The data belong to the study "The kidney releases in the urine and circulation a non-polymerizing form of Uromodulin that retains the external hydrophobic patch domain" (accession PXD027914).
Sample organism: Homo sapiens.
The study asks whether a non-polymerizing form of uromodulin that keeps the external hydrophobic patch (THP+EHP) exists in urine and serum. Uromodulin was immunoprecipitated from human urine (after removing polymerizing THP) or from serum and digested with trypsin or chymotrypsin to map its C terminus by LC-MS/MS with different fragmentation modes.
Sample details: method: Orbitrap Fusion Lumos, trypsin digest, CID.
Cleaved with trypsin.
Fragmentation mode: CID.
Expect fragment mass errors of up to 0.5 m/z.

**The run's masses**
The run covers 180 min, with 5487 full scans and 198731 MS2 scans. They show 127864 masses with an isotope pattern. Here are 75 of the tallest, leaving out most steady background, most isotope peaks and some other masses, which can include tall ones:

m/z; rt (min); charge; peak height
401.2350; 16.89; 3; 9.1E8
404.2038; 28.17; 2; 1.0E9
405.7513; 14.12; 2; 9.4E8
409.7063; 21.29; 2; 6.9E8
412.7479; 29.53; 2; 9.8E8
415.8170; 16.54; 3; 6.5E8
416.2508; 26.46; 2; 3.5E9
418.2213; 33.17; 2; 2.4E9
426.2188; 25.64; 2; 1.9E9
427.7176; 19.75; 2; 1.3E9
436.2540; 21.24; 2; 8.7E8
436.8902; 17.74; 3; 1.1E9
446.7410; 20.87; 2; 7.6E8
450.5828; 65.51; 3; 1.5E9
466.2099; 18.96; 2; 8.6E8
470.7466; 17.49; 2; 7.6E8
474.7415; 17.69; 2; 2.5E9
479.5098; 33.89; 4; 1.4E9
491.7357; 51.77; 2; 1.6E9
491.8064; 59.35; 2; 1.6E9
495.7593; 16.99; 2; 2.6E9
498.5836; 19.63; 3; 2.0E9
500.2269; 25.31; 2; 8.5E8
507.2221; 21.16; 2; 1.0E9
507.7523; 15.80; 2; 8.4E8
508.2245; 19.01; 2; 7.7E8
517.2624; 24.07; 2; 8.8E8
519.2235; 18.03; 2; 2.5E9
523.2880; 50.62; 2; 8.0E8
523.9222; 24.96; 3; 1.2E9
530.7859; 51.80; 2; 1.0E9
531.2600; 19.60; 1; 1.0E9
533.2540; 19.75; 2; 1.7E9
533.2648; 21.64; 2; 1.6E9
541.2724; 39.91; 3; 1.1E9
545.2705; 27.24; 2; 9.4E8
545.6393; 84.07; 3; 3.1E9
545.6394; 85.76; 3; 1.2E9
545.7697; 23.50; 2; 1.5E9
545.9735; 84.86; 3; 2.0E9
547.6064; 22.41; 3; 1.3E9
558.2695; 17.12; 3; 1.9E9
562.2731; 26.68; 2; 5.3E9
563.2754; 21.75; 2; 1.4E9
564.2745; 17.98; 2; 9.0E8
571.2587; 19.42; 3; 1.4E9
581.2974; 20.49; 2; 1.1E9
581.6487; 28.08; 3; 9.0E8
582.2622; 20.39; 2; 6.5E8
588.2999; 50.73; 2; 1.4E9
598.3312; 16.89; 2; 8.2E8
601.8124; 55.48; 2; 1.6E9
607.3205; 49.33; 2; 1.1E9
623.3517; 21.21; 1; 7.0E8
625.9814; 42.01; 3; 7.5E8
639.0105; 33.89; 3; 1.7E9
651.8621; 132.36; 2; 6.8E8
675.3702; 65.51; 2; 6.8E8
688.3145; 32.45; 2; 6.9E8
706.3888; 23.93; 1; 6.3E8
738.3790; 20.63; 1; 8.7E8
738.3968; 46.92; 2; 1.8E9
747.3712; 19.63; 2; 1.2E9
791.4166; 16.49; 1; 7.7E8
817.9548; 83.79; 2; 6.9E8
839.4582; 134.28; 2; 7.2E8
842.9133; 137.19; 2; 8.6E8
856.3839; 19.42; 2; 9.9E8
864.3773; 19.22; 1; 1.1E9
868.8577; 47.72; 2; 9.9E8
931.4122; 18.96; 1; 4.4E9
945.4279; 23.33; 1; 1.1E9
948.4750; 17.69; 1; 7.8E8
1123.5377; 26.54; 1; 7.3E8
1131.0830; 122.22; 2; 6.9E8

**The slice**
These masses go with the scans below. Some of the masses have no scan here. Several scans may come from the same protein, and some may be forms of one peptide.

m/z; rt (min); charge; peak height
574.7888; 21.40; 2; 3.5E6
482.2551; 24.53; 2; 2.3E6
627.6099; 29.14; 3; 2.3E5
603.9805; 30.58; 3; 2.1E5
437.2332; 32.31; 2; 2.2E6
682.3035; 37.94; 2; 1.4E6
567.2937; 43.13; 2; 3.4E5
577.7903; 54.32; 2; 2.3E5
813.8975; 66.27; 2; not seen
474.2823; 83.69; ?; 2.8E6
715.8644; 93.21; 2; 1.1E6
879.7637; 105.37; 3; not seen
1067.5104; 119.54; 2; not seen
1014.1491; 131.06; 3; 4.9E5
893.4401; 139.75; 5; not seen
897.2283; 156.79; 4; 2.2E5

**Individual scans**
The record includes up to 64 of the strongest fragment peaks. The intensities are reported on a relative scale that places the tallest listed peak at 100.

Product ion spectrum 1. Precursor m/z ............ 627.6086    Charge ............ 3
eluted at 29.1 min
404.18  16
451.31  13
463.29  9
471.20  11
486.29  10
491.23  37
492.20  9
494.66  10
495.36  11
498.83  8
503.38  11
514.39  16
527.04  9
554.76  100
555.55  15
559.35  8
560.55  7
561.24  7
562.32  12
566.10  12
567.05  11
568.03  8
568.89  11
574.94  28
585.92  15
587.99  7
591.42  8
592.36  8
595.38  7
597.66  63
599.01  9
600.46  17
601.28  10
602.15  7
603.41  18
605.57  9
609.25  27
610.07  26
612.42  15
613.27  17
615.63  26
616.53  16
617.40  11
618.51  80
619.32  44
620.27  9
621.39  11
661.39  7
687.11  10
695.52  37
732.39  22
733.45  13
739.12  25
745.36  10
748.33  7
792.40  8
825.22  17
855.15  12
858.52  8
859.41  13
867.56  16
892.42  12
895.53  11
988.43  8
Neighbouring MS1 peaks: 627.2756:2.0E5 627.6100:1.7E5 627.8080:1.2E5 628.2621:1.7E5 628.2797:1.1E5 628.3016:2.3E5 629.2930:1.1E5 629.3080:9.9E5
Peaks accounted for:
404.18,y3
491.23,y4
619.32,y5
732.39,y6
892.42,y7
745.36,b6
859.41,b7
988.43,b8
494.66,b8++
574.94,b9++
695.52,b11++
739.12,b12++
867.56,b14++
858.52,b14-H2O++
492.20,y4 13C
620.27,y5 13C
733.45,y6 13C
Possible peptides:
1) AC[Carbamidomethyl]ERDINEC[Carbamidomethyl]LQSPC[Carbamidomethyl]K at M+1	very strong, 99%

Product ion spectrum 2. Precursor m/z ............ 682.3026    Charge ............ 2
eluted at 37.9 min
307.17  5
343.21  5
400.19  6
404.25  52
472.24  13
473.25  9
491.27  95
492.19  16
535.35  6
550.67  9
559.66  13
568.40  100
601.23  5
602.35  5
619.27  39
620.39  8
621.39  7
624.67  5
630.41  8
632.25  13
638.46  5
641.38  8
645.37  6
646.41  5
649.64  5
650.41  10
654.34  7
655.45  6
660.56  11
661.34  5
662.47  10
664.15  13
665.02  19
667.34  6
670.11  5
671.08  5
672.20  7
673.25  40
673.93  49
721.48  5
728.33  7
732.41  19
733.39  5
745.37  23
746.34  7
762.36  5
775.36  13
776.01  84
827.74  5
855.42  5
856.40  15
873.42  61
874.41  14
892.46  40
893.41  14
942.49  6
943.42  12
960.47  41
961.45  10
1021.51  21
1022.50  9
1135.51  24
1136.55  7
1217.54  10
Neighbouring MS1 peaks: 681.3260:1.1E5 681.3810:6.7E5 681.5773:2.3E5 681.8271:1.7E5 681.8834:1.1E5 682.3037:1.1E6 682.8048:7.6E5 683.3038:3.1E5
Peaks accounted for:
307.17,y2
404.25,y3
491.27,y4
619.27,y5
732.41,y6
892.46,y7
1021.51,y8
1135.51,y9
568.40,y9++
343.21,b3
472.24,b4
632.25,b5
745.37,b6
873.42,b7
960.47,b8
1217.54,b10
601.23,y5-H2O
602.35,y5-NH3
728.33,b6-NH3
855.42,b7-H2O
856.40,b7-NH3
942.49,b8-H2O
943.42,b8-NH3
673.25,parent-H2O++
492.19,y4 13C
620.39,y5 13C
733.39,y6 13C
746.34,b6 13C
893.41,y7 13C
961.45,b8 13C
1022.50,y8 13C
1136.55,y9 13C
Possible peptides:
1) DINEC[Carbamidomethyl]LQSPC[Carbamidomethyl]K	very strong, 99%

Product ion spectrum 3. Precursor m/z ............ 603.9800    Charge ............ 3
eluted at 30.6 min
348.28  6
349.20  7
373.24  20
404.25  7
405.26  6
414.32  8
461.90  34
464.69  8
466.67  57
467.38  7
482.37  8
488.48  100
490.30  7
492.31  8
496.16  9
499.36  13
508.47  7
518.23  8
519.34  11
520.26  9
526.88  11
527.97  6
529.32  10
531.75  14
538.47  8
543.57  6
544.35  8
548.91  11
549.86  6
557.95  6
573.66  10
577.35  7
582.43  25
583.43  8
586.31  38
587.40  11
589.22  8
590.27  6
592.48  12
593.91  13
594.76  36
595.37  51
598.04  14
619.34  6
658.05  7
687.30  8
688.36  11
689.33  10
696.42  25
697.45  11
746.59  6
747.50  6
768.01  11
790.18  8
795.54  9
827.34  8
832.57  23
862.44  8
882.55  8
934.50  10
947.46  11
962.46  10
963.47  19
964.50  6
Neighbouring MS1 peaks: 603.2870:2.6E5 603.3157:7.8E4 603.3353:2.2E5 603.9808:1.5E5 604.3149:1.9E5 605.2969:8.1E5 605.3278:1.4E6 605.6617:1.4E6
Peaks accounted for:
696.42,y6
795.54,y7
882.55,y8
492.31,y9++
658.05,y12++
862.44,y15++
496.16,b4
827.34,b7
414.32,b7++
464.69,b8++
508.47,b9++
557.95,b10++
586.31,b11++
768.01,b14++
832.57,b15++
499.36,b9-H2O++
548.91,b10-H2O++
598.04,parent-H2O+++
697.45,y6 13C
Possible peptides:
1) SHRDPYATSVGHLIEK	very strong, 99%

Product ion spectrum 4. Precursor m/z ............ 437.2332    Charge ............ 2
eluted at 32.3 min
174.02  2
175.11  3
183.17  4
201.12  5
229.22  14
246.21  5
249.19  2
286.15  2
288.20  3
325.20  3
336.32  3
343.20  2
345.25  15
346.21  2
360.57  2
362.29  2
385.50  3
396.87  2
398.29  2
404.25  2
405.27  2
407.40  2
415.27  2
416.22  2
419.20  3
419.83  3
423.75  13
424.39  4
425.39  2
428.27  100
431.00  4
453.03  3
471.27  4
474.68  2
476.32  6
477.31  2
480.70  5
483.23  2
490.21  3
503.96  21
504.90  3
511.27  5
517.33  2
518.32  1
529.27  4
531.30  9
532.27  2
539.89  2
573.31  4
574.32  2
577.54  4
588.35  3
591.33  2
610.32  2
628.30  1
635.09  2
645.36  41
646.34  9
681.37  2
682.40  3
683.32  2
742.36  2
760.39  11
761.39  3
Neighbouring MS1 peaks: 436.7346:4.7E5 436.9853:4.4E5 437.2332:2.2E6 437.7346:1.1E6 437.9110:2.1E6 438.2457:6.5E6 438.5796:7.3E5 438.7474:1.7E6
Peaks accounted for:
175.11,y1
246.21,y2
345.25,y3
531.30,y4
588.35,y5
645.36,y6
760.39,y7
229.22,b2
529.27,b5
325.20,b4-H2O
511.27,b5-H2O
201.12,a2
428.27,parent-H2O++
532.27,y4 13C
646.34,y6 13C
761.39,y7 13C
Possible peptides:
1) IDGGWVAR	very strong, 99%

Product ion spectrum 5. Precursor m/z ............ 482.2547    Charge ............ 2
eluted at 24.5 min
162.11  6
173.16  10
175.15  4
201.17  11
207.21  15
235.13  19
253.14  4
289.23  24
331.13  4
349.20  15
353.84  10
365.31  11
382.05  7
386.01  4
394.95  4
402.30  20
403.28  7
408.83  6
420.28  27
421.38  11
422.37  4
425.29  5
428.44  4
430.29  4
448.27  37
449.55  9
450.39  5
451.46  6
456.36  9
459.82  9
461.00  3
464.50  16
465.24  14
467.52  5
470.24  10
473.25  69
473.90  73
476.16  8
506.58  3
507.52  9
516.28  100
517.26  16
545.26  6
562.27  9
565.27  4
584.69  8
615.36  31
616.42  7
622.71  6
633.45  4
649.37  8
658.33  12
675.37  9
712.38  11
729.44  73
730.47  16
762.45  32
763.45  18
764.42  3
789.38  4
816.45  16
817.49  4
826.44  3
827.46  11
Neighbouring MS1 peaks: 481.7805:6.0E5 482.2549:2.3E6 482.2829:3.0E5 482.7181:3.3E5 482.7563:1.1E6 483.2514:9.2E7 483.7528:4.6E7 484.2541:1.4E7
Peaks accounted for:
175.15,y1
289.23,y2
402.30,y3
516.28,y4
615.36,y5
729.44,y6
365.31,y6++
816.45,y7
408.83,y7++
235.13,b2
349.20,b3
448.27,b4
562.27,b5
675.37,b6
789.38,b7
712.38,y6-NH3
331.13,b3-H2O
430.29,b4-H2O
545.26,b5-NH3
658.33,b6-NH3
207.21,a2
420.28,a4
473.25,parent-H2O++
403.28,y3 13C
517.26,y4 13C
616.42,y5 13C
730.47,y6 13C
817.49,y7 13C
Possible peptides:
1) FSNVNINR	very strong, 99%

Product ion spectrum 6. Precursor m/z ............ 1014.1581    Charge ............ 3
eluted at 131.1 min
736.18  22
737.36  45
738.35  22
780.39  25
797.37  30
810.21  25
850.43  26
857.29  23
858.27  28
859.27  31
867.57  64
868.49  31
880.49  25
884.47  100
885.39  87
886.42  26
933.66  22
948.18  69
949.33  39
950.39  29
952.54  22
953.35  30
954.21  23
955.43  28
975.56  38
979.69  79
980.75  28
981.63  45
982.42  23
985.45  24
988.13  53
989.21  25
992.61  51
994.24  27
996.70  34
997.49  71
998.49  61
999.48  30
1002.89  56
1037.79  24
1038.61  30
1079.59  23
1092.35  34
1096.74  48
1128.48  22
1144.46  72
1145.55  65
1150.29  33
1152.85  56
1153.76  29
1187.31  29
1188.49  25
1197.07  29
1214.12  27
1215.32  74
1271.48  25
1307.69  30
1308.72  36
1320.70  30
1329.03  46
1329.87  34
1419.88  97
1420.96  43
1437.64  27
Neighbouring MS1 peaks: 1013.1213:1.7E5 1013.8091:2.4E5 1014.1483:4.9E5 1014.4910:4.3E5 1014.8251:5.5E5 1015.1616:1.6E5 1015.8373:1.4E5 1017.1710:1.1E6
Peaks accounted for:
797.37,y7
884.47,y8
997.49,y9
1144.46,y10
1307.69,y11
933.66,y16++
1092.35,y19++
1329.03,y23++
858.27,b8
867.57,b16++
780.39,y7-NH3
1271.48,y22++ or b12-H2O
1145.55,y10 13C
Possible peptides:
1) VTAIDDKDFGLNSEVEYFISNDNHLGK	strong, 90%

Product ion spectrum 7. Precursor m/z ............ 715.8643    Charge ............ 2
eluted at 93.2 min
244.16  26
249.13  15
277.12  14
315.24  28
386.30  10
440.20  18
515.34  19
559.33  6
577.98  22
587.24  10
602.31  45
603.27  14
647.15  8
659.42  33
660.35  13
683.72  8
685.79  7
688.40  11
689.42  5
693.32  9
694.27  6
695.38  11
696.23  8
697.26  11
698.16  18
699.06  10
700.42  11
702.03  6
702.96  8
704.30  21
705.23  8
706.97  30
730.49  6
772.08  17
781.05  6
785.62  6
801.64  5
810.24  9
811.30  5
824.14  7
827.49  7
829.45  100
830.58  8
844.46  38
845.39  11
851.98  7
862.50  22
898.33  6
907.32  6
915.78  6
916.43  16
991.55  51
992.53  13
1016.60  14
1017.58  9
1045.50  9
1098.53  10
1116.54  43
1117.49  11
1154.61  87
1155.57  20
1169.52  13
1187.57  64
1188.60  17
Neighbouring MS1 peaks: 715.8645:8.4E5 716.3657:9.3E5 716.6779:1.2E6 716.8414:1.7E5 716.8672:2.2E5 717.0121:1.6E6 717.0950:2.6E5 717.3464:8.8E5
Peaks accounted for:
244.16,y2
315.24,y3
386.30,y4
515.34,y5
602.31,y6
844.46,y8
991.55,y9
1154.61,y10
577.98,y10++
659.42,y11++
277.12,b2
440.20,b3
587.24,b4
829.45,b6
916.43,b7
1045.50,b8
1116.54,b9
1187.57,b10
827.49,y8-NH3
898.33,b7-H2O
1098.53,b9-H2O
1169.52,b10-H2O
249.13,a2
559.33,a4
688.40,a5
706.97,parent-H2O++
603.27,y6 13C
830.58,b6 13C
845.39,y8 13C
992.53,y9 13C
1117.49,b9 13C
1155.57,y10 13C
1188.60,b10 13C
Possible peptides:
1) LYYFEISEAAPK	very strong, 99%

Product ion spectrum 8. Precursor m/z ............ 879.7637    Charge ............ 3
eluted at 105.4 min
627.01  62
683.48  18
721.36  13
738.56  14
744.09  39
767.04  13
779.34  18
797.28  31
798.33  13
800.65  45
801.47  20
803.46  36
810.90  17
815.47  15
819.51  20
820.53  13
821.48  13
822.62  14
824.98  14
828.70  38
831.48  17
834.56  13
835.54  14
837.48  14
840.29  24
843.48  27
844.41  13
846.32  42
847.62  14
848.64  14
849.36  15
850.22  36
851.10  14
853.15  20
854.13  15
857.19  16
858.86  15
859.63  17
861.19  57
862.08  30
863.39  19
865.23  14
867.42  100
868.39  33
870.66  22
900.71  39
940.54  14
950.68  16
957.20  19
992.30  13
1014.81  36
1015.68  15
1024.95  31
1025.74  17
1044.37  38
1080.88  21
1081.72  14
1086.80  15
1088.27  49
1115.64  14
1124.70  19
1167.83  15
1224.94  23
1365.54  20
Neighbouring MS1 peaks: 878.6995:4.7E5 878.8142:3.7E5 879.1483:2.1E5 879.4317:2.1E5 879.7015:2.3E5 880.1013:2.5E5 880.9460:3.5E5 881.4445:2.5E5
Peaks accounted for:
850.22,y16++
900.71,y17++
1167.83,y22++
837.48,b8
Possible peptides:
1) STDGTFDLTVLSNDGVHSTVTSN[Deamidated]IR	weak, 40%
2) STDGTFDLTVLSNDGVHSTVTSNIR at M+1	very weak, 15%
3) STDGTFDLTVLSN[Deamidated]DGVHSTVTSNIR	very weak, 10%
4) anything else	very weak, 35%

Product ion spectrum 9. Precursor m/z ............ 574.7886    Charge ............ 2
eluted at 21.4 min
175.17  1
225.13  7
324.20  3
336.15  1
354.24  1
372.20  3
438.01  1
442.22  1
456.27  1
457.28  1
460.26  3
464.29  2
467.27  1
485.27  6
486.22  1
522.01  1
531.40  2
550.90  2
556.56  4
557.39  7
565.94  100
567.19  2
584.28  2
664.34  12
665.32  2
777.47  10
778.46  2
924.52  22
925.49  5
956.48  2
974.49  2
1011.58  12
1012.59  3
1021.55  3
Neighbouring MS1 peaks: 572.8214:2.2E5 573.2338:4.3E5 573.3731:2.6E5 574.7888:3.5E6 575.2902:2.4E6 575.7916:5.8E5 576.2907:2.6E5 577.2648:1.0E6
Peaks accounted for:
175.17,y1
664.34,y6
777.47,y7
924.52,y8
1011.58,y9
225.13,b2
372.20,b3
485.27,b4
974.49,b9
467.27,b4-H2O
956.48,b9-H2O
565.94,parent-H2O++
486.22,b4 13C
665.32,y6 13C
778.46,y7 13C
925.49,y8 13C
1012.59,y9 13C
Possible peptides:
1) HSFIVTSSDR	very strong, 99%

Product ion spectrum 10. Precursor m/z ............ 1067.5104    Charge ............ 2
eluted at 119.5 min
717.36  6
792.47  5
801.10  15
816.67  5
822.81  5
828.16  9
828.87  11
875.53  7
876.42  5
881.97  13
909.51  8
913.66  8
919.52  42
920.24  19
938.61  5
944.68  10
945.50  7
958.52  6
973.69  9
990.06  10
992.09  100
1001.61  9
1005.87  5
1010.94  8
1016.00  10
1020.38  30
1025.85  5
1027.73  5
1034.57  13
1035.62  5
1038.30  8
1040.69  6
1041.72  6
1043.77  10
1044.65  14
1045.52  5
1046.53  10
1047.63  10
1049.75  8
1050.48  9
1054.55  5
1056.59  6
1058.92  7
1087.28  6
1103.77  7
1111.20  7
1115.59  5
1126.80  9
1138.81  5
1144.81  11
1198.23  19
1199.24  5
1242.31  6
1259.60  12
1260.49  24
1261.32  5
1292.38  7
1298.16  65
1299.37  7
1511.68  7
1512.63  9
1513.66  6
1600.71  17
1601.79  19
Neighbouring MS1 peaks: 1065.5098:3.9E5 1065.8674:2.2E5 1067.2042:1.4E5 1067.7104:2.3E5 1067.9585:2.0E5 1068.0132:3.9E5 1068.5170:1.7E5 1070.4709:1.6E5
Peaks accounted for:
717.36,y5
1001.61,y8
1259.60,y11
1600.71,y14
801.10,y14++
875.53,b8
944.68,y7 or y17++
1601.79,y14 13C
Possible peptides:
1) VFATDPDEGSNGQVFYFIK	strong, 90%

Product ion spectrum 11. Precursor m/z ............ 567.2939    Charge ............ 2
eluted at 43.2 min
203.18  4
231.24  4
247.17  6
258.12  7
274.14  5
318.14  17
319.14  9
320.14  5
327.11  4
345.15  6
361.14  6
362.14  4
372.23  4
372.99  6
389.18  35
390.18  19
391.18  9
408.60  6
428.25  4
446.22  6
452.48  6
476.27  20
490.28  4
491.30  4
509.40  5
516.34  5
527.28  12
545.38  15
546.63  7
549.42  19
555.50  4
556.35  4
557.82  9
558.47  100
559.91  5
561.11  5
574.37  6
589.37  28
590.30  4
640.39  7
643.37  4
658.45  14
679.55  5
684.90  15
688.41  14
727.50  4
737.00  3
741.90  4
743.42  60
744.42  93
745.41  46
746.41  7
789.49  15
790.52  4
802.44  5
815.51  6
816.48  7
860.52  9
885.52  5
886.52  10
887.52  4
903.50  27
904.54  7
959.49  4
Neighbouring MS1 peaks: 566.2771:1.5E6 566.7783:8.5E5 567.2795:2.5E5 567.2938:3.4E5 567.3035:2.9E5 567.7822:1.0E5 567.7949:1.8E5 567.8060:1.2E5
Peaks accounted for:
389.18,y3
476.27,y4
589.37,y5
688.41,y6
789.49,y7
860.52,y8
274.14,b3
345.15,b4
446.22,b5
545.38,b6
658.45,b7
959.49,b10
372.23,y3-NH3
327.11,b4-H2O
428.25,b5-H2O
527.28,b6-H2O
640.39,b7-H2O
816.48,a9
558.47,parent-H2O++
590.30,y5 13C
790.52,y7 13C
Possible peptides:
1) N[Deamidated]GTATVLSVDR	very strong, 98%

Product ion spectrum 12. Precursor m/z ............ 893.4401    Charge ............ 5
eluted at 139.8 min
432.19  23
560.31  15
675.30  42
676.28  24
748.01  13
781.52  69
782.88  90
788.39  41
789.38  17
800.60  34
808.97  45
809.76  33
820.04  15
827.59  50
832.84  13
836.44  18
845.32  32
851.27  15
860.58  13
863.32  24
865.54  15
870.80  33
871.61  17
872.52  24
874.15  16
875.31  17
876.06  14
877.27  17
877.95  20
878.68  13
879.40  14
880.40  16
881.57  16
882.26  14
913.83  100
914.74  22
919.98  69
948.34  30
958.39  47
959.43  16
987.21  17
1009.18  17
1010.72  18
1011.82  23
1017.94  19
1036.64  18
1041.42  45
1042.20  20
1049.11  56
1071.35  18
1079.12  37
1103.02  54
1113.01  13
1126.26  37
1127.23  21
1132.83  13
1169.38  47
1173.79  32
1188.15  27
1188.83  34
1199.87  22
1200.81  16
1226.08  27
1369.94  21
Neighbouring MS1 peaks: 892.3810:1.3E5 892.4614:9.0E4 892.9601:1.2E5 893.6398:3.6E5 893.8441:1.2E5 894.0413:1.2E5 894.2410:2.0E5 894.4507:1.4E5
Peaks accounted for:
432.19,y3
560.31,y4
675.30,y5
788.39,y6
958.39,y8
748.01,b13++
877.95,b15++
987.21,b17++
1036.64,b18++
800.60,b21+++
832.84,b22+++
870.80,b23+++
1369.94,b24++
913.83,b24+++
1041.42,b28+++
1079.12,b29+++
1126.26,b31+++
1113.01,b20-H2O++
676.28,y5 13C
789.38,y6 13C
959.43,y8 13C
Possible peptides:
1) RGHVESHDFVGC[Carbamidomethyl]IMEFAVNGRPLEPSQALAAQGILDQC[Carbamidomethyl]PR at M+1	strong, 95%

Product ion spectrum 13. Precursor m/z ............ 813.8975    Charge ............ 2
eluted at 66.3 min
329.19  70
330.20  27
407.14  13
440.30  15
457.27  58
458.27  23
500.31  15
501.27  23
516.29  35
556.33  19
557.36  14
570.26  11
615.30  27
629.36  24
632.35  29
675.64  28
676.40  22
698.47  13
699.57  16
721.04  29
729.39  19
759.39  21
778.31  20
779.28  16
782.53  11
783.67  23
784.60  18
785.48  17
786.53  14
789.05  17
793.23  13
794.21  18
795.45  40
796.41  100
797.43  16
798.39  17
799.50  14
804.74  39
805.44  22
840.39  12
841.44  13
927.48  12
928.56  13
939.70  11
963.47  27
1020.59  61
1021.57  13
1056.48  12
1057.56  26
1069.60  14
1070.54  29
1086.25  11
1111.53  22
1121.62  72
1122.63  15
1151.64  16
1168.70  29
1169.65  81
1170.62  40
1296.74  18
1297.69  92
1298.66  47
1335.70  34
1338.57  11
Relative to scan 5, this peptide measures about 663.29 Da heavier. Shared peaks include that scan's y4, y5 and y6. Moved by the same mass: that scan's b4 to 1111.53 (b10 here), b6 to 1338.57 (b12 here).
Peaks accounted for:
516.29,y4
615.30,y5
729.39,y6
963.47,y8
1020.59,y9
1121.62,y10
1335.70,y12
407.14,b3
1111.53,b10
1338.57,b12
798.39,y7-H2O
804.74,parent-H2O++
1021.57,y9 13C
1122.63,y10 13C
Possible peptides:
1) YQN[Deamidated]VTGFSNVNINR	strong, 90%
2) YQ[Deamidated]NVTGFSNVNINR	very weak, 5%
The doubt is over which residue is modified.

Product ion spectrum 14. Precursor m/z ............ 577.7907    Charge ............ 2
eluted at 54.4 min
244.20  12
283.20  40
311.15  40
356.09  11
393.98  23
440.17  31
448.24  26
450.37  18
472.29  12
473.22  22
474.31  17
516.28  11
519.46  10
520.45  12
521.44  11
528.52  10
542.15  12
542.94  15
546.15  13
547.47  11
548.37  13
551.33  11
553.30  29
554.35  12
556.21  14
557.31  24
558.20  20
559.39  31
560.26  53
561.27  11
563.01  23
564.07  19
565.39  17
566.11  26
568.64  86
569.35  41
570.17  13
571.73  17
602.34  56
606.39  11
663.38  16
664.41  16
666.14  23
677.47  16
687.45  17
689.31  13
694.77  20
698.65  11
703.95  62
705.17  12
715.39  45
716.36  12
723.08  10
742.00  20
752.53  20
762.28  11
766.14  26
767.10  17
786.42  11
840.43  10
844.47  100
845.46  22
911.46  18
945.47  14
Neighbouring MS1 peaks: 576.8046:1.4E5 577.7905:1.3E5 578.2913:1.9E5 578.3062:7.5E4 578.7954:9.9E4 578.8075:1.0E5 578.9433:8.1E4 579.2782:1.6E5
Compared with scan 7, the neutral mass is about 276.15 Da lighter. The peaks in common include scan 7's y2, y6 and y8. Shifted by that mass: that scan's b4 to 311.15 (b2 here), b6 to 553.30 (b4 here), b9 to 840.43 (b7 here), b10 to 911.46 (b8 here), y9 to 715.39 (y7 here).
Peaks accounted for:
244.20,y2
602.34,y6
715.39,y7
844.47,y8
311.15,b2
440.17,b3
553.30,b4
840.43,b7
911.46,b8
283.20,a2
568.64,parent-H2O++
554.35,b4 13C
716.36,y7 13C
845.46,y8 13C
Possible peptides:
1) YFEISEAAPK	very strong, 98%

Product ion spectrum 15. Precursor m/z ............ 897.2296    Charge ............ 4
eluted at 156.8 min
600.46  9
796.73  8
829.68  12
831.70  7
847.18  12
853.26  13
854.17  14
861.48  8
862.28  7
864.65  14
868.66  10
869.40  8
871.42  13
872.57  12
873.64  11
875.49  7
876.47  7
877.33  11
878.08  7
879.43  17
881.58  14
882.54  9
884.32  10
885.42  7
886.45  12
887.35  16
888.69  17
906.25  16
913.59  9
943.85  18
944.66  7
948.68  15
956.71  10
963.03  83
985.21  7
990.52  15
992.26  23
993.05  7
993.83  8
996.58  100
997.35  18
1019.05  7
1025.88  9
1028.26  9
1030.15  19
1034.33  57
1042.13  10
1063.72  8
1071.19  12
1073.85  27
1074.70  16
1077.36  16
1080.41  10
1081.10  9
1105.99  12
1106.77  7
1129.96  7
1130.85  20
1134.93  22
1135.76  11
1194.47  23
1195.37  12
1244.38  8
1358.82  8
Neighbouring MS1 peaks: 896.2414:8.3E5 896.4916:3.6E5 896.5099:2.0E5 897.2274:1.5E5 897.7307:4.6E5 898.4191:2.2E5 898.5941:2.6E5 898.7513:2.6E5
Peaks accounted for:
831.70,y14++
948.68,y16++
992.26,y17++
1073.85,y18++
1129.96,y19++
1194.47,y20++
796.73,y20+++
829.68,y21+++
996.58,y27+++
1034.33,y28+++
1134.93,y31+++
871.42,b9
881.58,b18++
963.03,b19++
600.46,b6 or b13++
Possible peptides:
1) IASSQLTGLGTAVQLYSAYEENN[Deamidated]RTFLLAAVKR	weak, 45%
2) IASSQLTGLGTAVQLYSAYEEN[Deamidated]NRTFLLAAVKR	weak, 40%
3) IASSQLTGLGTAVQLYSAYEENNR[Deamidated]TFLLAAVKR	very weak, 5%
The doubt is over which residue is modified.

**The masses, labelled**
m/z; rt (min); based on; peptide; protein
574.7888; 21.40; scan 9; HSFIVTSSDR; FAT4
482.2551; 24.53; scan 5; FSNVNINR; FAT4
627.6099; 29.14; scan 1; AC[Carbamidomethyl]ERDINEC[Carbamidomethyl]LQSPC[Carbamidomethyl]K at M+1; FAT4
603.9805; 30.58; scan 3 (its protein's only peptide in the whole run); SHRDPYATSVGHLIEK; TOM1L1 (rests on one peptide)
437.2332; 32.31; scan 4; IDGGWVAR; FAT4
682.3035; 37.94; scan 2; DINEC[Carbamidomethyl]LQSPC[Carbamidomethyl]K; FAT4
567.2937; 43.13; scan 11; N[Deamidated]GTATVLSVDR; FAT4
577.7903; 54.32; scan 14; YFEISEAAPK; FAT4
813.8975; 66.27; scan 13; YQN[Deamidated]VTGFSNVNINR (site uncertain); FAT4
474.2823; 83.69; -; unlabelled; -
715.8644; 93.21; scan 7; LYYFEISEAAPK; FAT4
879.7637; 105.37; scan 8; STDGTFDLTVLSNDGVHSTVTSN[Deamidated]IR (only a guess); FAT4, if the peptide is right
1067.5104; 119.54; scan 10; VFATDPDEGSNGQVFYFIK; FAT4
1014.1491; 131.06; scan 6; VTAIDDKDFGLNSEVEYFISNDNHLGK; FAT4
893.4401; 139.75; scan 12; RGHVESHDFVGC[Carbamidomethyl]IMEFAVNGRPLEPSQALAAQGILDQC[Carbamidomethyl]PR at M+1; FAT4
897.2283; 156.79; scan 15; IASSQLTGLGTAVQLYSAYEENN[Deamidated]RTFLLAAVKR (site uncertain); FAT4

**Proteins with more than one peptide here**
- Scans 1, 2, 4, 5, 6, 7, 9, 10, 11, 12, 13, 14 and 15: 13 peptides of Protocadherin Fat 4 (FAT4, Q6V0I7). These scans cover residues 2894-2912, 2935-2958, 3005-3031, 3167-3174, 3302-3313, 3736-3768, 3896-3910, 4122-4161 and 4312-4322 of its 4981 residues. Scan 8 may belong here too.